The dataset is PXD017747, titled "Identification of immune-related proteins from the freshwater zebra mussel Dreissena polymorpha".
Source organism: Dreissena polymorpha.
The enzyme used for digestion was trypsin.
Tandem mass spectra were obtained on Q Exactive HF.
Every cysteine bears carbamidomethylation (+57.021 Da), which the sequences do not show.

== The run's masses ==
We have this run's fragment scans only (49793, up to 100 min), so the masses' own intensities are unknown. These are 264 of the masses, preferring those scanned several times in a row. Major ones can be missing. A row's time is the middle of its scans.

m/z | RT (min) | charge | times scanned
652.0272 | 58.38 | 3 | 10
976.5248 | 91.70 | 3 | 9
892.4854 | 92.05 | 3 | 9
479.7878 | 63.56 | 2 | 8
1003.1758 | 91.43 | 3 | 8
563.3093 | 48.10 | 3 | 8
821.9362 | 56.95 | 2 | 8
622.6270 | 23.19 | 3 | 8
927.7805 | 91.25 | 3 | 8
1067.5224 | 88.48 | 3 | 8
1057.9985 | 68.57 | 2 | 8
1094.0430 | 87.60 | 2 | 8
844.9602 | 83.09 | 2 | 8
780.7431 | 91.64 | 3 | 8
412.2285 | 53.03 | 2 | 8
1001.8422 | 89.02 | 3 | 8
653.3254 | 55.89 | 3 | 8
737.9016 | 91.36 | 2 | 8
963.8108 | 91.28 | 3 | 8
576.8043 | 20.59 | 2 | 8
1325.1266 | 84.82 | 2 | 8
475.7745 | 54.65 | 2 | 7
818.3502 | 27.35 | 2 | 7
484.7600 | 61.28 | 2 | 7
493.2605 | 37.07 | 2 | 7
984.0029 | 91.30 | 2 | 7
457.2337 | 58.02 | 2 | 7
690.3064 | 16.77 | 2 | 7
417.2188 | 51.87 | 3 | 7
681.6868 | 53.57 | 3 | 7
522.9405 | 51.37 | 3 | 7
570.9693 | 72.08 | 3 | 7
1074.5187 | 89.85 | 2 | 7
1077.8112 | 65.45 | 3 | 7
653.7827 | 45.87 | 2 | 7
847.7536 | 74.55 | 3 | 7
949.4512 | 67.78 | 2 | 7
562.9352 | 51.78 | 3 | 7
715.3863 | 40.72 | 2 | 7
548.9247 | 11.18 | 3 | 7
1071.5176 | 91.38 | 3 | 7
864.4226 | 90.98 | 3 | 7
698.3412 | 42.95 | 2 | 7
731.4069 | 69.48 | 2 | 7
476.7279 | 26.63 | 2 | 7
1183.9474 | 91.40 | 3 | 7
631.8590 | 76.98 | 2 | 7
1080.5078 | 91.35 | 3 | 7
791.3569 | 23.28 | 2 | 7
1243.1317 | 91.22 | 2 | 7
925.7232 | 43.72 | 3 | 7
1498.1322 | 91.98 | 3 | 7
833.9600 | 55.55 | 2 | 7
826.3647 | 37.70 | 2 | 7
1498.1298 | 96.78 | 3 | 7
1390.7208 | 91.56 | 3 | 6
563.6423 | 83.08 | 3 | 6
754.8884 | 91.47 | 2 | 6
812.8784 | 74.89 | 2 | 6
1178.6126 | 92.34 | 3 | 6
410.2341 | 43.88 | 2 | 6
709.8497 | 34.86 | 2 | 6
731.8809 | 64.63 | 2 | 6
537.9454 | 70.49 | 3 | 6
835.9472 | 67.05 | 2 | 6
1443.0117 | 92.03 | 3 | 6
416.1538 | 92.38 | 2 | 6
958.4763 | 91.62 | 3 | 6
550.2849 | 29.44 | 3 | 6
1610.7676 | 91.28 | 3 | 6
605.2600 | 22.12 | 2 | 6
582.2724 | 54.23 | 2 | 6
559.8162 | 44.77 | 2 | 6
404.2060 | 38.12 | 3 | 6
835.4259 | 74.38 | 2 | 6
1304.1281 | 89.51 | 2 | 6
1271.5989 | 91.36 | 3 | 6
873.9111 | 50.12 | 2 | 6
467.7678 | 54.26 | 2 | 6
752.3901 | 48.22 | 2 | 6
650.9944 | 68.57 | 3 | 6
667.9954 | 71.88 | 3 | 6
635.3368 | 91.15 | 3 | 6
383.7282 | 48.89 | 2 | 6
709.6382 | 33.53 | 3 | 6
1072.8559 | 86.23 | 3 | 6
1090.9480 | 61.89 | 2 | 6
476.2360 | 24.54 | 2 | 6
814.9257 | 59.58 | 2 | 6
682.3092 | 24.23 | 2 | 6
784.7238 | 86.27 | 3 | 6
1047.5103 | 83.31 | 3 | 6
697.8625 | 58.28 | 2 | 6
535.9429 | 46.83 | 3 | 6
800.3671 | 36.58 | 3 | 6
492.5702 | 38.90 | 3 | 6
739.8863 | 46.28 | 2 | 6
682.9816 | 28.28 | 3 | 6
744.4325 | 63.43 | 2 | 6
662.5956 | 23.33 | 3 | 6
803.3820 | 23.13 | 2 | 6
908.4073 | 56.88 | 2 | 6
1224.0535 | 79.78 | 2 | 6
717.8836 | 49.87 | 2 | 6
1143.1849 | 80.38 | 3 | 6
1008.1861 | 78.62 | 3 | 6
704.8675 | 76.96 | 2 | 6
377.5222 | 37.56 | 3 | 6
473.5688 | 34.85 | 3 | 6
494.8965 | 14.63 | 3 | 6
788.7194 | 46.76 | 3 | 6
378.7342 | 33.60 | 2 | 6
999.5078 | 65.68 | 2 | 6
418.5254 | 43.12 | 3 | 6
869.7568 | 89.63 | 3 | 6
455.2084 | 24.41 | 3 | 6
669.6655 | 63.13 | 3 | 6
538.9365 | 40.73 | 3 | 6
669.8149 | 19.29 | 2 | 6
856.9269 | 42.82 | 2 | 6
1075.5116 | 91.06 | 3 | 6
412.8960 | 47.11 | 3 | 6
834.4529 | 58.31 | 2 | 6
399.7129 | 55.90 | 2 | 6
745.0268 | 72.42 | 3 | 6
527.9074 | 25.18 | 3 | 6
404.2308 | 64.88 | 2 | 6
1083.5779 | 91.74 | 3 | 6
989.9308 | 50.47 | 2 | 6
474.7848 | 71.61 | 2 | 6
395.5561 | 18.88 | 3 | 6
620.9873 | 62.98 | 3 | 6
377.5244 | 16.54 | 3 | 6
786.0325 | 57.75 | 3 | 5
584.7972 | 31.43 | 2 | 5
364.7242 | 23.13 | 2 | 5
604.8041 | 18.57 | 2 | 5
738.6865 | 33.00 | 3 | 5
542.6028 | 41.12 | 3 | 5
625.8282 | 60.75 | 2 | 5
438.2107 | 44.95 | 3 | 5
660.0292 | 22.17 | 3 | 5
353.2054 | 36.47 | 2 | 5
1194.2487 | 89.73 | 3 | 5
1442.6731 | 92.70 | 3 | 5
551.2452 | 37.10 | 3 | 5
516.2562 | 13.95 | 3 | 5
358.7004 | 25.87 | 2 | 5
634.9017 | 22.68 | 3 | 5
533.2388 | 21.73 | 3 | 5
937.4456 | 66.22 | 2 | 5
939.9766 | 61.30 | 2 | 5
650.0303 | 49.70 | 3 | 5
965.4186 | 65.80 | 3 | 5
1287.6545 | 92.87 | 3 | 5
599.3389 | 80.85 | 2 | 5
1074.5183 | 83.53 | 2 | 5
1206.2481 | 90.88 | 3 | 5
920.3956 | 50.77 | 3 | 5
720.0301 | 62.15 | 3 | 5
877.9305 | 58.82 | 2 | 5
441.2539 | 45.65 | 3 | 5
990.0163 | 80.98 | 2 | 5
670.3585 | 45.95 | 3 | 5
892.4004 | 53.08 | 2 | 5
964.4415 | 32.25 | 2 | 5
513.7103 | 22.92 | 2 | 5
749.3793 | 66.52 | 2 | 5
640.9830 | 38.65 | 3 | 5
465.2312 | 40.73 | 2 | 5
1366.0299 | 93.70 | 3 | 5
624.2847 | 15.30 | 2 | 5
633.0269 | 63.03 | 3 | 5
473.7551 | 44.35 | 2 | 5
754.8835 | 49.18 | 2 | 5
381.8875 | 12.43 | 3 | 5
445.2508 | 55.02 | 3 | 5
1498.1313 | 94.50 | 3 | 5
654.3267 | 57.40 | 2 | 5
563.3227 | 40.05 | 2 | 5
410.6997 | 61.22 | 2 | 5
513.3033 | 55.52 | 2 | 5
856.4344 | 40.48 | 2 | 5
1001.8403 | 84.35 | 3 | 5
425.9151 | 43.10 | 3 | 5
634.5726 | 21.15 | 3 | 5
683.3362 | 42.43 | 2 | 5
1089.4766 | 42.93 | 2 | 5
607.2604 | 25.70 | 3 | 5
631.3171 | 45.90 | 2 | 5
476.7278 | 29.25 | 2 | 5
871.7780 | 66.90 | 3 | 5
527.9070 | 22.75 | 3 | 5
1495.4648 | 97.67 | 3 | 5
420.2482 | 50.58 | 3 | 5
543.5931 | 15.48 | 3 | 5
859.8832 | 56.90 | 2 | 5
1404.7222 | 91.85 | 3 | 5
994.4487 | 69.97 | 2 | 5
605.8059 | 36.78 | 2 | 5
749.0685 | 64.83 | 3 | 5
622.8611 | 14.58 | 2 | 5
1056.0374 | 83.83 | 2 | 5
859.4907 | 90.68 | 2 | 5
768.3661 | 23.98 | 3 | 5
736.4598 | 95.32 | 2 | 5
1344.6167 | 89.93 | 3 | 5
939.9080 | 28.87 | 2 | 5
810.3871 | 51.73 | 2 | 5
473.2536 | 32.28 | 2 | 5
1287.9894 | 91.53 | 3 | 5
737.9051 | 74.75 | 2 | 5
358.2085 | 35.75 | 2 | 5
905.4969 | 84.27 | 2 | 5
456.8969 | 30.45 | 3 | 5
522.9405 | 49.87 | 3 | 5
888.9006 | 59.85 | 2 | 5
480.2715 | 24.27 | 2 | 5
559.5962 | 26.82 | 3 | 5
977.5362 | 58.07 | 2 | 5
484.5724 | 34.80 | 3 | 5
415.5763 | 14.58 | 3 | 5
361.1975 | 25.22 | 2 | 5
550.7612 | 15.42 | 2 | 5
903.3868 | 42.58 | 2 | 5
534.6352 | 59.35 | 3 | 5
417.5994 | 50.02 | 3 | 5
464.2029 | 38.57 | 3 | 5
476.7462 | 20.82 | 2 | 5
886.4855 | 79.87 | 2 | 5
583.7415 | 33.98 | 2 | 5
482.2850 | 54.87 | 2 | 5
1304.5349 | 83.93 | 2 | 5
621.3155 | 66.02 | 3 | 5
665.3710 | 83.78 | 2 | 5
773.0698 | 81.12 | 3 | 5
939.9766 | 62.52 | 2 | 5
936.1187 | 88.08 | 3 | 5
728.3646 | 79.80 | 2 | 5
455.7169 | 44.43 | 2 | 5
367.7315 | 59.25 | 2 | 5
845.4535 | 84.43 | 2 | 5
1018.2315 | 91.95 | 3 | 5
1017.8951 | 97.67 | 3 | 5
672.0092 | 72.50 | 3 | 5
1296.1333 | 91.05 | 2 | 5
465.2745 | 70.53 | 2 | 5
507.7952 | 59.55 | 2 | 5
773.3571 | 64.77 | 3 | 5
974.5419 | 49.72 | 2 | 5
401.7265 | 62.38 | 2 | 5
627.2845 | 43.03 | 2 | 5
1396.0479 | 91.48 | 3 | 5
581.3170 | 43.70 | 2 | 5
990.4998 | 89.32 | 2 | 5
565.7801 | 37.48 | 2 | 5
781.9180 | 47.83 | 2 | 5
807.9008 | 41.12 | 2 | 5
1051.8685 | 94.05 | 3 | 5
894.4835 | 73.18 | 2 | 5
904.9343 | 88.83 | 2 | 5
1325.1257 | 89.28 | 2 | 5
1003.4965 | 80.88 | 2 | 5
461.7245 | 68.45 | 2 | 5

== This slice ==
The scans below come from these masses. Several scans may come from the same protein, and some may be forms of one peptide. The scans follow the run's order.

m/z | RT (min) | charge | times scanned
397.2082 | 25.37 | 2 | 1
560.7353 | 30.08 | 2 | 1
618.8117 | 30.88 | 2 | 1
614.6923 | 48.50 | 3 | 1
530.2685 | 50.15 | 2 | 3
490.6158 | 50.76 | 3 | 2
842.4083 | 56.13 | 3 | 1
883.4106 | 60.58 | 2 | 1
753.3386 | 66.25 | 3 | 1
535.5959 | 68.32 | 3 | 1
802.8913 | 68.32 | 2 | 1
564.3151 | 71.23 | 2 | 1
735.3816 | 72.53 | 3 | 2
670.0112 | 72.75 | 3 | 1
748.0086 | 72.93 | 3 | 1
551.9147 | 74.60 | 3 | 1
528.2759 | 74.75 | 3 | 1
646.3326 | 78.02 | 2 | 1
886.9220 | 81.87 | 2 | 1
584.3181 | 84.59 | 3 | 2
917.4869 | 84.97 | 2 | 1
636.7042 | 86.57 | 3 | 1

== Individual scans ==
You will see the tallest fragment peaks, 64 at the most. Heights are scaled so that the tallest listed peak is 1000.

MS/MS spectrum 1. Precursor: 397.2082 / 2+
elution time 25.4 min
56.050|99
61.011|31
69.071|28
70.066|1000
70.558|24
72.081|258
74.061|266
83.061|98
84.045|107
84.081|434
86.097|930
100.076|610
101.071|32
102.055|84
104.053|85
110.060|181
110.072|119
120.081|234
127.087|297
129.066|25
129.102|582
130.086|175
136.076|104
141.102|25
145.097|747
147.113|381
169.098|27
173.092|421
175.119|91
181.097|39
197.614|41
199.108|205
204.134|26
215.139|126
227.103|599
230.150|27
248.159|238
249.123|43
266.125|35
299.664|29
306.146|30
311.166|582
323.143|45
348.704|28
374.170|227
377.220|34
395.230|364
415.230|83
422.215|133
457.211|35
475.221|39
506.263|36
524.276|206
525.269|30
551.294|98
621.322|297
Assignments: 147.113 y1; 248.159 y2; 395.230 y3; 524.276 y4; 621.322 y5; 311.166 y5²⁺; 173.092 b2; 129.102 y1-H2O; 130.086 y1-NH3; 230.150 y2-H2O; 377.220 y3-H2O; 506.263 y4-H2O; 145.097 a2; 181.097 internal TP-H2O; 199.108 internal TP; 227.103 internal PE; 249.123 internal FT; 374.170 internal PEF; 475.221 internal TPEF; 70.066 P immonium; 74.061 T immonium; 84.045 E-H2O immonium; 84.081 K-NH3 immonium; 102.055 E immonium; 120.081 F immonium
First choice: ATPEFTK
Assignment confidence: 0.90
Protein: Uncharacterized protein (DPMN_059662, A0A9D4HGV9)

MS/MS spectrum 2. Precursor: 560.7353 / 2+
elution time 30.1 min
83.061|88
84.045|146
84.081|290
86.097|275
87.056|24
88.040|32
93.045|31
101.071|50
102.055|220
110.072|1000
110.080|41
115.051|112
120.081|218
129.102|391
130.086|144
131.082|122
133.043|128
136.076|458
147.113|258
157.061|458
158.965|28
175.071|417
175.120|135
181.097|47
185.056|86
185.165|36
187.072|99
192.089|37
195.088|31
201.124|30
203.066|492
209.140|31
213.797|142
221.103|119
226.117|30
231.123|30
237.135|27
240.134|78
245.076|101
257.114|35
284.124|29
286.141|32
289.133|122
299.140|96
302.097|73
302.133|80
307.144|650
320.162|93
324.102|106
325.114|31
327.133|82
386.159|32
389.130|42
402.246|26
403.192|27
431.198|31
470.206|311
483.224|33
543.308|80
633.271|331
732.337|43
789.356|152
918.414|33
Assignments: 147.113 y1; 307.144 y2; 470.206 y3; 633.271 y4; 732.337 y5; 789.356 y6; 918.414 y7; 203.066 b2; 389.130 b4; 129.102 y1-H2O; 130.086 y1-NH3; 289.133 y2-H2O; 185.056 b2-H2O; 175.071 a2; 286.141 internal EGV; 302.097 internal DEG; 320.162 internal GVY; 483.224 internal GVYY; 84.045 E-H2O immonium; 84.081 K-NH3 immonium; 88.040 D immonium; 102.055 E immonium; 133.043 C(cam) immonium; 136.076 Y immonium
First choice: SDEGVYYCK
Assignment confidence: 0.99
Protein: Uncharacterized protein (DPMN_059662, A0A9D4HGV9)

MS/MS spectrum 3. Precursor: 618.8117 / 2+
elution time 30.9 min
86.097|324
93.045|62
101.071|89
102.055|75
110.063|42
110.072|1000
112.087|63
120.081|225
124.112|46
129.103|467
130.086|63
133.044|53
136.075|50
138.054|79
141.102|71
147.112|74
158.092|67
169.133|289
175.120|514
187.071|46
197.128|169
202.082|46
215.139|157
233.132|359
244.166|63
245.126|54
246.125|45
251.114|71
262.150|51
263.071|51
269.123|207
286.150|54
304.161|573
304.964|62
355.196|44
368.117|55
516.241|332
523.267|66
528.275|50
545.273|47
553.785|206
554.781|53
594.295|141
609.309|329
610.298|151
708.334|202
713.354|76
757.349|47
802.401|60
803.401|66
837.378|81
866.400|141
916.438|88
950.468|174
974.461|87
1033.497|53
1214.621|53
Assignments: 175.120 y1; 262.150 y2; 523.267 y4; 594.295 y5; 708.334 y6; 837.378 y7; 950.468 y8; 553.785 y9²⁺; 286.150 b2; 528.275 b4; 713.354 b6; 974.461 b8; 158.092 y1-NH3; 245.126 y2-NH3; 545.273 y9-NH3²⁺; 269.123 b2-NH3; 102.055 a1; 609.309 precursor-H2O²⁺; 86.097 L/I immonium; 112.087 R-NH3 immonium; 120.081 F immonium
First choice: ERLENAFNSR as its M+1 isotope
Assignment confidence: 0.99
Protein: Peptidase M3A/M3B catalytic domain-containing protein (DPMN_137529, A0A9D4G236)

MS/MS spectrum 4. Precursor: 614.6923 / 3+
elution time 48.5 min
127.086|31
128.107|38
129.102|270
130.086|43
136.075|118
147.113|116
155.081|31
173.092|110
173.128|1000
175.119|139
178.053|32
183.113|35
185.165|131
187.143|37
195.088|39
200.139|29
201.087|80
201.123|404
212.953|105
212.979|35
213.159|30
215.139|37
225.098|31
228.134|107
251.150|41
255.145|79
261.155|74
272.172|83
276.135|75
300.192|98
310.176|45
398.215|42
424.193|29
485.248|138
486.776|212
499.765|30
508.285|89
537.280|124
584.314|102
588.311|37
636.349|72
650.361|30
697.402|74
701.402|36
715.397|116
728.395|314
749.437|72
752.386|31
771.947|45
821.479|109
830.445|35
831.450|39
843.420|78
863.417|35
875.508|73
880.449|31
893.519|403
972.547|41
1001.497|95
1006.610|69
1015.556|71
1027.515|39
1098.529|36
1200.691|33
Assignments: 147.113 y1; 261.155 y3; 398.215 y4; 485.248 y5; 584.314 y6; 697.402 y7; 893.519 y9; 1006.610 y10; 1200.691 y12; 715.397 y14²⁺; 771.947 y15²⁺; 821.479 y16²⁺; 201.123 b2; 300.192 b3; 129.102 y1-H2O; 130.086 y1-NH3; 875.508 y9-H2O; 183.113 b2-H2O; 173.128 a2; 185.165 internal VI-CO; 187.143 internal IT-CO; 195.088 internal GH; 213.159 internal VI; 215.139 internal IT; 225.098 internal SH; 251.150 internal HL; 424.193 internal TQGH
First choice: TVVITQGHLPVIVSHGGK
Assignment confidence: 0.99
Protein: Adenosine kinase (DPMN_025566, A0A9D4LPI6)

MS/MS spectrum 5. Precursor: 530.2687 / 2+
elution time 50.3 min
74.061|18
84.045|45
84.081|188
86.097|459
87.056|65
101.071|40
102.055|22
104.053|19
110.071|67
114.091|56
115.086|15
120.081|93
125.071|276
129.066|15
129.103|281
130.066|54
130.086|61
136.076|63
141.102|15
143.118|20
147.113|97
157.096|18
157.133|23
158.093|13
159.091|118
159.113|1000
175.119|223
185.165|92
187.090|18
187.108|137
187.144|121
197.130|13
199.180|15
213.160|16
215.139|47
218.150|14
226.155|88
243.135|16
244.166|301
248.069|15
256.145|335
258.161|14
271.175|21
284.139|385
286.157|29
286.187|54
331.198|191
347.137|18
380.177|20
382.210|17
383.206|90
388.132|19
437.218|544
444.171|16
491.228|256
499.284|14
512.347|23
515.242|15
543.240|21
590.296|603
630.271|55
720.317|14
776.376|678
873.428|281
Assignments: no assignments
First choice: not identified

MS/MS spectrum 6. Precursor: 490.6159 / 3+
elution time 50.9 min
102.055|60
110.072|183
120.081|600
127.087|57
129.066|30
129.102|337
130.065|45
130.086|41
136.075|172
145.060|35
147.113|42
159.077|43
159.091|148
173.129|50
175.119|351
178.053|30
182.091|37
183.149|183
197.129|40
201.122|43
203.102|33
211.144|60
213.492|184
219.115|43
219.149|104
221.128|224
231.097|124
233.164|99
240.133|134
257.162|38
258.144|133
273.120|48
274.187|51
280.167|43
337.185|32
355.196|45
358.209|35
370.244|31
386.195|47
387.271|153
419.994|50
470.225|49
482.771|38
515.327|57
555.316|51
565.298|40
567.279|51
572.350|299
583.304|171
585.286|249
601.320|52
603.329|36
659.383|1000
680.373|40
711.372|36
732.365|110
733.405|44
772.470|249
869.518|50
Assignments: 175.119 y1; 274.187 y2; 387.271 y3; 515.327 y4; 572.350 y5; 659.383 y6; 772.470 y7; 869.518 y8; 258.144 b2; 601.320 b5; 257.162 y2-NH3; 370.244 y3-NH3; 240.133 b2-H2O; 470.225 b4-H2O; 583.304 b5-H2O; 102.055 a1; 145.060 internal SG; 173.129 internal LS-CO; 183.149 internal IP-CO; 201.122 internal LS; 203.102 internal TE-CO; 211.144 internal IP; 231.097 internal TE; 273.120 internal SGQ; 355.196 internal PLSG
First choice: EKTEIPLSGQLVR
Assignment confidence: 0.99
Protein: Uncharacterized protein (DPMN_025763, A0A9D4LS31)

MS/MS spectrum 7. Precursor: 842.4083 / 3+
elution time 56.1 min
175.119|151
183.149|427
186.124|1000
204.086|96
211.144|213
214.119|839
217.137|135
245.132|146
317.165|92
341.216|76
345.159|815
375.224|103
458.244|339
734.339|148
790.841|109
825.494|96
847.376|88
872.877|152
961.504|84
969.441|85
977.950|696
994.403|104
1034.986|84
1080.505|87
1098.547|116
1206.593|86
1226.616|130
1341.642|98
Assignments: 375.224 y3; 961.504 y8; 1098.547 y9; 1226.616 y11; 1341.642 y12; 872.877 y16²⁺; 977.950 y18²⁺; 214.119 b2; 345.159 b3; 458.244 b4; 969.441 y18-NH3²⁺; 186.124 a2; 317.165 a3; 183.149 internal LP-CO; 211.144 internal LP; 217.137 internal ML-CO; 245.132 internal ML
First choice: NVMLLPIGACDDGAHSQNEKIDK
Assignment confidence: 0.90
Protein: Peptidase M20 dimerisation domain-containing protein (DPMN_000796, A0A9D4RS62)

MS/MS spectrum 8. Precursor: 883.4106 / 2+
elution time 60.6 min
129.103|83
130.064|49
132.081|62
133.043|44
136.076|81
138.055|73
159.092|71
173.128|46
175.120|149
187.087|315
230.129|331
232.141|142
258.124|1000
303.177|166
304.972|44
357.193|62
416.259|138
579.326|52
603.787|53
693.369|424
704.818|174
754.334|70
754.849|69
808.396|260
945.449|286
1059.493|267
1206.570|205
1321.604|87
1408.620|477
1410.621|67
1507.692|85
Assignments: 175.120 y1; 232.141 y2; 303.177 y3; 416.259 y4; 579.326 y5; 693.369 y6; 808.396 y7; 945.449 y8; 1059.493 y9; 1206.570 y10; 603.787 y10²⁺; 1321.604 y11; 1408.620 y12; 704.818 y12²⁺; 1507.692 y13; 258.124 b2; 357.193 b3; 230.129 a2; 136.076 Y immonium; 159.092 W immonium
First choice: AWVSDFNHDNYLAGR as its M+1 isotope
Assignment confidence: 0.99
Protein: Peptidase M20 dimerisation domain-containing protein (DPMN_000796, A0A9D4RS62)

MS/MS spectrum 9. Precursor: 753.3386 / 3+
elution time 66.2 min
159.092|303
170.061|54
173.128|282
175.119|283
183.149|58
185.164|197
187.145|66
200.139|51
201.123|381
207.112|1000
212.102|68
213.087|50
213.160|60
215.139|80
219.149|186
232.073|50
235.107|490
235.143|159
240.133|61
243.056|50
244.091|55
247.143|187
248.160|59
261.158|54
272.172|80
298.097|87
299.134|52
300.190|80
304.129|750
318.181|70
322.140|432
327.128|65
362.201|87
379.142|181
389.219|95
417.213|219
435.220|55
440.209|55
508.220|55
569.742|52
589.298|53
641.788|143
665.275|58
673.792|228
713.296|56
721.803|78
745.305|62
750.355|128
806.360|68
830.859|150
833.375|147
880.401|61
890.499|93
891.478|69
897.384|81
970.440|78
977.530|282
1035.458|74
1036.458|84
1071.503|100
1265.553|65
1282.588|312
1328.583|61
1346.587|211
Assignments: 248.160 y2; 362.201 y3; 750.355 y6; 897.384 y7; 1346.587 y11; 673.792 y11²⁺; 235.107 b2; 322.140 b3; 435.220 b4; 970.440 y8-CH4SO; 1282.588 y11-CH4SO; 1328.583 y11-H2O; 665.275 y11-NH3²⁺; 745.305 y12-NH3²⁺; 304.129 b3-H2O; 417.213 b4-H2O; 207.112 a2; 173.128 internal SL-CO; 185.164 internal LV-CO; 201.123 internal SL; 212.102 internal PN; 213.160 internal LV; 219.149 internal VF-CO; 232.073 internal AC; 247.143 internal VF; 300.190 internal SLV; 318.181 internal VFA; 379.142 internal FAC
First choice: SFSLVFACPNTHM[Oxidation]LCDNTK
Assignment confidence: 0.90
Protein: Uncharacterized protein (DPMN_059662, A0A9D4HGV9)

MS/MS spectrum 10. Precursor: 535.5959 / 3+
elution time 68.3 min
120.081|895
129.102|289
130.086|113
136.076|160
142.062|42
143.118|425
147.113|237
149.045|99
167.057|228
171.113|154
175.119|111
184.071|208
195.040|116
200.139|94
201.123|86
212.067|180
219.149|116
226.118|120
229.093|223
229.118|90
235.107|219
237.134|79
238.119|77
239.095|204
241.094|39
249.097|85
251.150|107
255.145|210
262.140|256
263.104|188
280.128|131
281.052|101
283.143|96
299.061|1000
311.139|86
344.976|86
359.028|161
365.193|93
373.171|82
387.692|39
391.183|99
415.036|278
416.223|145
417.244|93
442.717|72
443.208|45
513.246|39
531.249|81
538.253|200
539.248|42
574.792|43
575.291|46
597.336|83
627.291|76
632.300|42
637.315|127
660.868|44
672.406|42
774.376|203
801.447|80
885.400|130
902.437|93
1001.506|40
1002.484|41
Assignments: 147.113 y1; 262.140 y2; 391.183 y3; 538.253 y4; 637.315 y5; 774.376 y6; 387.692 y6²⁺; 902.437 y7; 1001.506 y8; 574.792 y9²⁺; 632.300 y10²⁺; 229.093 b2; 129.102 y1-H2O; 130.086 y1-NH3; 373.171 y3-H2O; 885.400 y7-NH3; 442.717 y7-H2O²⁺; 443.208 y7-NH3²⁺; 212.067 b2-NH3; 365.193 internal VQH; 513.246 internal HVFE; 120.081 F immonium; 575.291 y9²⁺+i
First choice: NNIDFVQHVFEDK
Assignment confidence: 0.99
Protein: Peptidase M3A/M3B catalytic domain-containing protein (DPMN_137529, A0A9D4G236)

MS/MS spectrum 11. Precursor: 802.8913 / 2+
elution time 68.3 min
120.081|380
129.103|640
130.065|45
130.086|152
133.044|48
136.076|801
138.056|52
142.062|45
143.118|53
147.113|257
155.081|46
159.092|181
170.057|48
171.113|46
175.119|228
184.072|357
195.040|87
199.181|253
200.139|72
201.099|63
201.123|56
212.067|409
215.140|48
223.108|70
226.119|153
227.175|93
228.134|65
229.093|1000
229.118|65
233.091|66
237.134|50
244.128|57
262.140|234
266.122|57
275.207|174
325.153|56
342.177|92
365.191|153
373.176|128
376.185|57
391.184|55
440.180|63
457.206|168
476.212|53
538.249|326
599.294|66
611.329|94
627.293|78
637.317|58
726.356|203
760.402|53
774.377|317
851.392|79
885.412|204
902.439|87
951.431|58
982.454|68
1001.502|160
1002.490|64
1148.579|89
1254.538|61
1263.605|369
Same neutral mass as scan 10, in a different charge state and at about the same time. Recurring here: that scan's y1, y2, y3, y4, y5, y6, y7 and y8.
Assignments: 147.113 y1; 262.140 y2; 391.184 y3; 538.249 y4; 637.317 y5; 774.377 y6; 902.439 y7; 1001.502 y8; 1148.579 y9; 1263.605 y10; 229.093 b2; 342.177 b3; 457.206 b4; 129.103 y1-H2O; 130.086 y1-NH3; 244.128 y2-H2O; 373.176 y3-H2O; 885.412 y7-NH3; 212.067 b2-NH3; 325.153 b3-NH3; 440.180 b4-NH3; 951.431 b8-NH3; 476.212 b8-NH3²⁺; 599.294 b10-NH3²⁺; 201.099 a2; 200.139 internal NI-CO; 201.123 internal ID-CO; 228.134 internal NI; 229.118 internal ID; 237.134 internal HV; 266.122 internal QH; 365.191 internal VQH; 376.185 internal IDF; 120.081 F immonium
First choice: NNIDFVQHVFEDK
Assignment confidence: 0.99
Protein: Peptidase M3A/M3B catalytic domain-containing protein (DPMN_137529, A0A9D4G236)

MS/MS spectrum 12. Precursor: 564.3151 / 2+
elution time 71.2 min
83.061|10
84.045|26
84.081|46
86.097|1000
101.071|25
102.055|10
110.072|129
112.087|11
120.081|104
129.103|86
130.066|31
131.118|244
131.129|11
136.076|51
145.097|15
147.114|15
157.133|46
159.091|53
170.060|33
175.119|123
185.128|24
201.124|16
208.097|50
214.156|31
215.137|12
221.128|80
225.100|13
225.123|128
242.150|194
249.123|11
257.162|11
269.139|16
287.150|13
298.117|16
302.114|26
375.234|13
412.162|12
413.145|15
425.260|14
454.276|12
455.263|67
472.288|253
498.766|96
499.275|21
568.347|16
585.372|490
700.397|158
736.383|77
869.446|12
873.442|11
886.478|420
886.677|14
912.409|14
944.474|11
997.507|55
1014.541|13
Assignments: 175.119 y1; 375.234 y3; 472.288 y4; 585.372 y5; 700.397 y6; 886.478 y7; 1014.541 y8; 242.150 b2; 257.162 y2-NH3; 454.276 y4-H2O; 455.263 y4-NH3; 568.347 y5-NH3; 869.446 y7-NH3; 997.507 y8-NH3; 498.766 y8-H2O²⁺; 225.123 b2-NH3; 214.156 a2; 201.124 internal TV; 302.114 internal WD; 84.045 Q-NH3 immonium; 86.097 L/I immonium; 101.071 Q immonium; 112.087 R-NH3 immonium; 159.091 W immonium
First choice: IQWDLPTVR
Assignment confidence: 0.99
Protein: Uncharacterized protein (DPMN_059662, A0A9D4HGV9)

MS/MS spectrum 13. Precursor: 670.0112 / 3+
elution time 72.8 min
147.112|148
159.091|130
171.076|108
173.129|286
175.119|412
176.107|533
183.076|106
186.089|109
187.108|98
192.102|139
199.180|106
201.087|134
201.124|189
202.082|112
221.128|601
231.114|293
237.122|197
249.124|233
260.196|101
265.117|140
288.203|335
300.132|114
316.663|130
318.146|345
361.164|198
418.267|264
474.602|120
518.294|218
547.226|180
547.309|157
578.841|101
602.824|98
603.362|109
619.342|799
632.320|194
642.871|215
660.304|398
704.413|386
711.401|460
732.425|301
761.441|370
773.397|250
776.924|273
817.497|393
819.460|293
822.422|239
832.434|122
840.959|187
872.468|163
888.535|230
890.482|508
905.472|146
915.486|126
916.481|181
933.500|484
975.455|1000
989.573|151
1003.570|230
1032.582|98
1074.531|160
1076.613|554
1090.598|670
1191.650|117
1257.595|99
Assignments: 175.119 y1; 288.203 y2; 518.294 y4; 619.342 y5; 732.425 y6; 819.460 y7; 933.500 y8; 547.226 b4; 773.397 b6; 975.455 b8; 1074.531 b9; 915.486 y8-H2O; 916.481 y8-NH3; 1257.595 b11-H2O
First choice: TRECILSDVNSLTTELR as its M+1 isotope
Assignment confidence: 0.99
Protein: Uncharacterized protein (DPMN_025763, A0A9D4LS31)

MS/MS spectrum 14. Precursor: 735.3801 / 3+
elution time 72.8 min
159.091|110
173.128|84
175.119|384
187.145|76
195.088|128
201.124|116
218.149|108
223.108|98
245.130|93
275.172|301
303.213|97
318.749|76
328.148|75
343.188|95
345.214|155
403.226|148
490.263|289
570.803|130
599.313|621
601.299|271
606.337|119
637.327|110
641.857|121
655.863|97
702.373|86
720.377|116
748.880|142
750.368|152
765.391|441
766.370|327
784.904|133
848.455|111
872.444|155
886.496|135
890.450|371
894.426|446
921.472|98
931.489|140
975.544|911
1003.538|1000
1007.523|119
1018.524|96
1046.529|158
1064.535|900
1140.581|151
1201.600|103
Assignments: 218.149 y2; 275.172 y3; 403.226 y5; 490.263 y6; 637.327 y7; 765.391 y9; 894.426 y10; 1007.523 y11; 1064.535 y12; 1201.600 y13; 601.299 y13²⁺; 931.489 y19²⁺; 343.188 b2; 890.450 b7; 1003.538 b8; 1140.581 b9; 570.803 b9²⁺; 599.313 b10²⁺; 655.863 b11²⁺; 720.377 b12²⁺; 748.880 b13²⁺; 201.124 y2-NH3; 1046.529 y12-H2O; 872.444 b7-H2O; 975.544 a8; 195.088 internal HG; 159.091 W immonium
First choice: WRYPSLSLHGIEGAFSGAGAK
Assignment confidence: 0.99
Protein: Peptidase M20 dimerisation domain-containing protein (DPMN_000796, A0A9D4RS62)

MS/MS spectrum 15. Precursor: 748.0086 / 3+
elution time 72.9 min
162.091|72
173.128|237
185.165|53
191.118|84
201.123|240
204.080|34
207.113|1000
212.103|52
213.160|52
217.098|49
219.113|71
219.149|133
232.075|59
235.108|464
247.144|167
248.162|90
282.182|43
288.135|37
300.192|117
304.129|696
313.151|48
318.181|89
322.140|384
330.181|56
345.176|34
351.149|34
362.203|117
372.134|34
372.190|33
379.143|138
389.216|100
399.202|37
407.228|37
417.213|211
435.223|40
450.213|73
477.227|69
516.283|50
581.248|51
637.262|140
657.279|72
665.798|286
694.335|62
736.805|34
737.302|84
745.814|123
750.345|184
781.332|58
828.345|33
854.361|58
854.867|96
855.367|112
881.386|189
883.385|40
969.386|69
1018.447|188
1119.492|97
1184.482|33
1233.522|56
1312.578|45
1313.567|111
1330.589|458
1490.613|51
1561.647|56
Against scan 9, this peptide measures about 15.99 Da lighter. The peaks in common include scan 9's b2, b3, b4, y2, y3 and y6. Shifted by that mass, divided by the ion's charge: scan 9's y7 to 881.386, y11 to 1330.589, y11²⁺ to 665.798.
Assignments: 248.162 y2; 362.203 y3; 477.227 y4; 637.262 y5; 750.345 y6; 881.386 y7; 1018.447 y8; 1119.492 y9; 1330.589 y11; 665.798 y11²⁺; 1490.613 y12; 745.814 y12²⁺; 1561.647 y13; 781.332 y13²⁺; 854.867 y14²⁺; 235.108 b2; 322.140 b3; 435.223 b4; 345.176 y3-NH3; 1312.578 y11-H2O; 1313.567 y11-NH3; 657.279 y11-NH3²⁺; 736.805 y12-H2O²⁺; 737.302 y12-NH3²⁺; 217.098 b2-H2O; 304.129 b3-H2O; 417.213 b4-H2O; 516.283 b5-H2O; 207.113 a2; 407.228 a4; 173.128 internal SL-CO; 185.165 internal LV-CO; 191.118 internal FA-CO; 201.123 internal SL; 204.080 internal AC-CO; 212.103 internal PN; 213.160 internal LV; 219.113 internal FA; 219.149 internal VF-CO; 232.075 internal AC; 247.144 internal VF; 282.182 internal SLV-H2O; 300.192 internal SLV; 313.151 internal PNT; 318.181 internal VFA; 372.134 internal CPN; 379.143 internal FAC; 450.213 internal PNTH; 581.248 internal PNTHM; 694.335 internal PNTHML; 855.367 y14²⁺+i
First choice: SFSLVFACPNTHMLCDNTK
Assignment confidence: 0.99
Protein: Uncharacterized protein (DPMN_059662, A0A9D4HGV9)

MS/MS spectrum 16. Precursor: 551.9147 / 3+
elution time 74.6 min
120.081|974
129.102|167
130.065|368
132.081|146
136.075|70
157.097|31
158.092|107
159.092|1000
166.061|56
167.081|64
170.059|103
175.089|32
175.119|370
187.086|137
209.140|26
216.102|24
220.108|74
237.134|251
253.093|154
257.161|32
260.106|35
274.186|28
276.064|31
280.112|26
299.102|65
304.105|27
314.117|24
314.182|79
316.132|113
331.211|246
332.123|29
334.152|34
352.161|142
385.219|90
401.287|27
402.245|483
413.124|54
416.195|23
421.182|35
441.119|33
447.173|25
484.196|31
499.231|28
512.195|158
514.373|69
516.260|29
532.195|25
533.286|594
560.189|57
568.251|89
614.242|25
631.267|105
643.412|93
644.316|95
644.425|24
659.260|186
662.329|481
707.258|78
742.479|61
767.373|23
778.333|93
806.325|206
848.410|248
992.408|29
Assignments: 175.119 y1; 274.186 y2; 331.211 y3; 402.245 y4; 533.286 y5; 662.329 y6; 848.410 y7; 237.134 b2; 352.161 b3; 512.195 b4; 659.260 b5; 806.325 b6; 992.408 b7; 158.092 y1-NH3; 257.161 y2-NH3; 314.182 y3-NH3; 385.219 y4-NH3; 516.260 y5-NH3; 644.316 y6-H2O; 416.195 y7-NH3²⁺; 334.152 b3-H2O; 209.140 a2; 484.196 a4; 631.267 a5; 778.333 a6; 129.102 internal GV-CO; 157.097 internal GV; 253.093 internal HD; 260.106 internal MAG; 276.064 internal DC; 413.124 internal HDC; 560.189 internal HDCF; 120.081 F immonium; 159.092 W immonium
First choice: VHDCFFWEMAGVR
Assignment confidence: 0.99
Protein: Uncharacterized protein (DPMN_025763, A0A9D4LS31)

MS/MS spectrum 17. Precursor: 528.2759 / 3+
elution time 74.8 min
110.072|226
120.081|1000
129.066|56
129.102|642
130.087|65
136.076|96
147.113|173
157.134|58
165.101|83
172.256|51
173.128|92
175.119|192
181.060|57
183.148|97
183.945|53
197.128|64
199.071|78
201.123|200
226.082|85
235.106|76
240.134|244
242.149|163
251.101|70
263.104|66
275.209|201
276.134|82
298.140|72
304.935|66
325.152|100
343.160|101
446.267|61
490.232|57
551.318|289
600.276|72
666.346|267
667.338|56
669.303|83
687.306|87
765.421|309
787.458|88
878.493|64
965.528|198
Assignments: 147.113 y1; 275.209 y2; 551.318 y4; 666.346 y5; 765.421 y6; 878.493 y7; 965.528 y8; 343.160 b3; 490.232 b4; 129.102 y1-H2O; 130.087 y1-NH3; 226.082 b2-H2O; 325.152 b3-H2O; 600.276 b5-H2O; 687.306 b6-H2O; 173.128 internal SI-CO; 201.123 internal SI; 235.106 internal DF-CO; 263.104 internal DF; 276.134 internal FQ; 120.081 F immonium
First choice: QDVFQSIVDFEKK
Assignment confidence: 0.99
Protein: Peptidase M3A/M3B catalytic domain-containing protein (DPMN_137529, A0A9D4G236)

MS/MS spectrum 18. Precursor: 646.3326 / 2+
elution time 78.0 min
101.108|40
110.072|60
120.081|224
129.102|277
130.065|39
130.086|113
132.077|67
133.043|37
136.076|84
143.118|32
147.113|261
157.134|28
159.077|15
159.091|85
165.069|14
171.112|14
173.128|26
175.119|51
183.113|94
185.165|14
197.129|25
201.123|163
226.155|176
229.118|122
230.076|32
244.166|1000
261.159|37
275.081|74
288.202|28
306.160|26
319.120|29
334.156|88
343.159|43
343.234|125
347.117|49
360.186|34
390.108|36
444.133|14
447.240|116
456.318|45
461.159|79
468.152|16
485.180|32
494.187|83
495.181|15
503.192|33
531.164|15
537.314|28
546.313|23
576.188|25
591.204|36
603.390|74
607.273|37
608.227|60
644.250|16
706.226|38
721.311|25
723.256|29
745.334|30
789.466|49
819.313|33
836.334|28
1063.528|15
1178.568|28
Assignments: 147.113 y1; 244.166 y2; 343.234 y3; 456.318 y4; 603.390 y5; 789.466 y6; 1178.568 y9; 229.118 b2; 343.159 b3; 503.192 b4; 836.334 b6; 129.102 y1-H2O; 130.086 y1-NH3; 226.155 y2-H2O; 485.180 b4-H2O; 819.313 b6-NH3; 201.123 a2; 197.129 internal VP; 230.076 internal DN; 261.159 internal FL; 275.081 internal NC; 306.160 internal WF-CO; 319.120 internal CW-CO; 334.156 internal WF; 347.117 internal CW; 390.108 internal DNC; 447.240 internal WFL; 461.159 internal NCW; 494.187 internal CWF; 576.188 internal DNCW; 607.273 internal CWFL; 608.227 internal NCWF; 101.108 K immonium; 120.081 F immonium; 133.043 C(cam) immonium; 159.091 W immonium
First choice: LDNCWFLVPK
Assignment confidence: 0.90
Protein: Uncharacterized protein (DPMN_059662, A0A9D4HGV9)

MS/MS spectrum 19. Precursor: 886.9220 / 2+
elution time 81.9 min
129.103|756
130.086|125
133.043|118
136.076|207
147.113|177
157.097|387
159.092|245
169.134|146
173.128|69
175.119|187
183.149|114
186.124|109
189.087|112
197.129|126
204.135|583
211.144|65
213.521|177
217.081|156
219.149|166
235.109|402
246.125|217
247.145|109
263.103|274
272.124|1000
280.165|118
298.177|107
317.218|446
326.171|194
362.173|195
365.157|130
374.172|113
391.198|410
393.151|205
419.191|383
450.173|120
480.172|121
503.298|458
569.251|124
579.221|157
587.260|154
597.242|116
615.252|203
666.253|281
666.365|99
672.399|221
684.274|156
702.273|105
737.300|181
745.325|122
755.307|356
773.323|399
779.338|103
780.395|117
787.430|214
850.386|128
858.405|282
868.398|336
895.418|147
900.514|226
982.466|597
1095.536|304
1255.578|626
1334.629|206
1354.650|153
Assignments: 147.113 y1; 204.135 y2; 317.218 y3; 503.298 y4; 666.365 y5; 780.395 y6; 895.418 y7; 982.466 y8; 1095.536 y9; 1255.578 y10; 1354.650 y11; 858.405 y14²⁺; 157.097 b2; 272.124 b3; 419.191 b4; 130.086 y1-NH3; 186.124 y2-H2O; 129.103 a2; 391.198 a4; 219.149 internal FV-CO; 235.109 internal DF-CO; 247.145 internal FV; 263.103 internal DF; 362.173 internal VDF; 480.172 internal SDNY; 579.221 internal DNYW; 133.043 C(cam) immonium; 136.076 Y immonium; 159.092 W immonium
First choice: GVDFVCISDNYWLGK
Assignment confidence: 0.99
Protein: Peptidase M20 dimerisation domain-containing protein (DPMN_000796, A0A9D4RS62)
Probably co-isolated: SEFENTLRVEEPNTLIDLALAER/3 at m/z 887.13, with 175.119 y1; 217.081 b2; 672.399 y6; 787.430 y7; 900.514 y8; 1334.629 b11

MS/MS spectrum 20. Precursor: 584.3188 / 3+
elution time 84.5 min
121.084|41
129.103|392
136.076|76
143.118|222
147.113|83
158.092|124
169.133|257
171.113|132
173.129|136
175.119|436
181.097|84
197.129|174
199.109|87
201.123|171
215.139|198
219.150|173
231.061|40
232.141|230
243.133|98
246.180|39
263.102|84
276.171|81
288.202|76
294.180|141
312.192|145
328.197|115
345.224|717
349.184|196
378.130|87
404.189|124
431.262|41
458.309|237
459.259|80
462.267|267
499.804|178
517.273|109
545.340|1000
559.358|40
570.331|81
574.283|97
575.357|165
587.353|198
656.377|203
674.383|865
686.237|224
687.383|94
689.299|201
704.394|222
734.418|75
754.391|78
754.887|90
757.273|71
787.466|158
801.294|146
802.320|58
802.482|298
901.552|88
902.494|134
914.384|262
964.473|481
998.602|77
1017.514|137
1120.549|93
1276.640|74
Assignments: 175.119 y1; 288.202 y2; 345.224 y3; 458.309 y4; 545.340 y5; 674.383 y6; 787.466 y7; 902.494 y8; 1017.514 y9; 276.171 b2; 587.353 b5; 294.180 b5²⁺; 734.418 b6; 964.473 b8; 158.092 y1-NH3; 328.197 y3-NH3; 656.377 y6-H2O; 574.283 y10-NH3²⁺; 570.331 b5-NH3; 559.358 a5; 143.118 internal IG-CO; 171.113 internal IG; 173.129 internal SI-CO; 181.097 internal PT-H2O; 197.129 internal TL-H2O; 199.109 internal PT; 201.123 internal SI; 215.139 internal TL; 231.061 internal DD; 243.133 internal LE; 263.102 internal FD; 312.192 internal PTL; 378.130 internal FDD; 459.259 internal FPTL
First choice: KFPTLFDDLESIGIR
Assignment confidence: 0.99
Protein: Uncharacterized protein (DPMN_059662, A0A9D4HGV9)

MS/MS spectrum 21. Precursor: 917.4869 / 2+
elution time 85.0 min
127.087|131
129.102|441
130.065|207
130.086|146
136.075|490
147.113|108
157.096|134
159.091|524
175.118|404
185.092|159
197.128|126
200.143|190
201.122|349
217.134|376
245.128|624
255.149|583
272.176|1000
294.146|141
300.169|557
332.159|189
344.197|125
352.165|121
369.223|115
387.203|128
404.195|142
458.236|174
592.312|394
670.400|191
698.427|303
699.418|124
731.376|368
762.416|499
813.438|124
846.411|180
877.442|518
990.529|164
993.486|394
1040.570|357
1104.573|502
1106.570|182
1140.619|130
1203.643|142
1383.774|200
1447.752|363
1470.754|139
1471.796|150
Assignments: 147.113 y1; 294.146 y2; 592.312 y5; 762.416 y7; 877.442 y8; 990.529 y9; 1104.573 y10; 1203.643 y11; 1447.752 y13; 300.169 b2; 387.203 b3; 129.102 y1-H2O; 130.086 y1-NH3; 404.195 y3-H2O; 1040.570 y10-CH4SO; 272.176 a2; 332.159 internal SPF; 344.197 internal PFV; 458.236 internal PFVN; 159.091 W immonium
First choice: WLSPFVNIDGLGLQM[Oxidation]K
Assignment confidence: 0.99
Protein: Secreted protein (DPMN_060405, A0A9D4C560)

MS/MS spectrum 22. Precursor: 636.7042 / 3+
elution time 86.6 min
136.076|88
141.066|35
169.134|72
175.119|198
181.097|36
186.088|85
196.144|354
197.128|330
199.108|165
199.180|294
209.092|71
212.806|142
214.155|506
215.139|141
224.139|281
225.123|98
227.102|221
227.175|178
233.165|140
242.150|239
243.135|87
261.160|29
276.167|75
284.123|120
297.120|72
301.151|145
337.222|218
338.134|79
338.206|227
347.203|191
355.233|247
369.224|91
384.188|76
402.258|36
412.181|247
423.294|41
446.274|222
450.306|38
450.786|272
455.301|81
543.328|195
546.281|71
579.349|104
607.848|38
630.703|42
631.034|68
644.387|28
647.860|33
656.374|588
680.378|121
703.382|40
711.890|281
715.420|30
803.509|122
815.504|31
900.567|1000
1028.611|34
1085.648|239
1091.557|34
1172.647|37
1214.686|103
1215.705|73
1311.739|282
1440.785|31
Assignments: no assignments
First choice: not identified

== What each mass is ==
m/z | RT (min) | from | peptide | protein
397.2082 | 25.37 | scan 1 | ATPEFTK | Uncharacterized protein (A0A9D4HGV9)
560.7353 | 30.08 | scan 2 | SDEGVYYCK | Uncharacterized protein (A0A9D4HGV9)
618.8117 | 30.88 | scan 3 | ERLENAFNSR as its M+1 isotope | Peptidase M3A/M3B catalytic domain-containing protein (A0A9D4G236)
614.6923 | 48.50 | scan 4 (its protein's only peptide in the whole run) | TVVITQGHLPVIVSHGGK | Adenosine kinase (A0A9D4LPI6) (rests on one peptide)
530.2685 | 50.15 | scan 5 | not assigned | -
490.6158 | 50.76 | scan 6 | EKTEIPLSGQLVR | Uncharacterized protein (A0A9D4LS31)
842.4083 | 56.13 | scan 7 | NVMLLPIGACDDGAHSQNEKIDK | Peptidase M20 dimerisation domain-containing protein (A0A9D4RS62)
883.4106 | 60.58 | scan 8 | AWVSDFNHDNYLAGR as its M+1 isotope | Peptidase M20 dimerisation domain-containing protein (A0A9D4RS62)
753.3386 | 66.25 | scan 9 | SFSLVFACPNTHM[Oxidation]LCDNTK | Uncharacterized protein (A0A9D4HGV9)
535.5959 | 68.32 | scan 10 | NNIDFVQHVFEDK | Peptidase M3A/M3B catalytic domain-containing protein (A0A9D4G236)
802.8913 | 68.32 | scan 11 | NNIDFVQHVFEDK | Peptidase M3A/M3B catalytic domain-containing protein (A0A9D4G236)
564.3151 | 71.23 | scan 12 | IQWDLPTVR | Uncharacterized protein (A0A9D4HGV9)
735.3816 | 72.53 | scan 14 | WRYPSLSLHGIEGAFSGAGAK | Peptidase M20 dimerisation domain-containing protein (A0A9D4RS62)
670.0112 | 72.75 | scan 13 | TRECILSDVNSLTTELR as its M+1 isotope | Uncharacterized protein (A0A9D4LS31)
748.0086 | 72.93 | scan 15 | SFSLVFACPNTHMLCDNTK | Uncharacterized protein (A0A9D4HGV9)
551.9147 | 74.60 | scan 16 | VHDCFFWEMAGVR | Uncharacterized protein (A0A9D4LS31)
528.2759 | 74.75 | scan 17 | QDVFQSIVDFEKK | Peptidase M3A/M3B catalytic domain-containing protein (A0A9D4G236)
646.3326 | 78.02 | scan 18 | LDNCWFLVPK | Uncharacterized protein (A0A9D4HGV9)
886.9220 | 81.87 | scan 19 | GVDFVCISDNYWLGK | Peptidase M20 dimerisation domain-containing protein (A0A9D4RS62)
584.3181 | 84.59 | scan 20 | KFPTLFDDLESIGIR | Uncharacterized protein (A0A9D4HGV9)
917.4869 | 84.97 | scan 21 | WLSPFVNIDGLGLQM[Oxidation]K | Secreted protein (A0A9D4C560)
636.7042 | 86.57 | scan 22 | not assigned | -

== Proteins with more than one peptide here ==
- Scans 1, 2, 9, 12, 15, 18 and 20: 6 peptides of Uncharacterized protein (DPMN_059662, A0A9D4HGV9). These scans cover residues 358-364, 523-537, 730-739, 798-806, 967-975 and 987-1005 of its 1389 residues.
- Scans 3, 10, 11 and 17: 3 peptides of Peptidase M3A/M3B catalytic domain-containing protein (DPMN_137529, A0A9D4G236). These scans cover residues 65-77, 101-113 and 222-231 of its 667 residues.
- Scans 6, 13 and 16: 3 peptides of Uncharacterized protein (DPMN_025763, A0A9D4LS31). These scans cover residues 20-32, 492-508 and 654-666 of its 943 residues.
- Scans 7, 8, 14 and 19: 4 peptides of Peptidase M20 dimerisation domain-containing protein (DPMN_000796, A0A9D4RS62). These scans cover residues 184-198, 306-326, 381-395 and 428-450 of its 458 residues.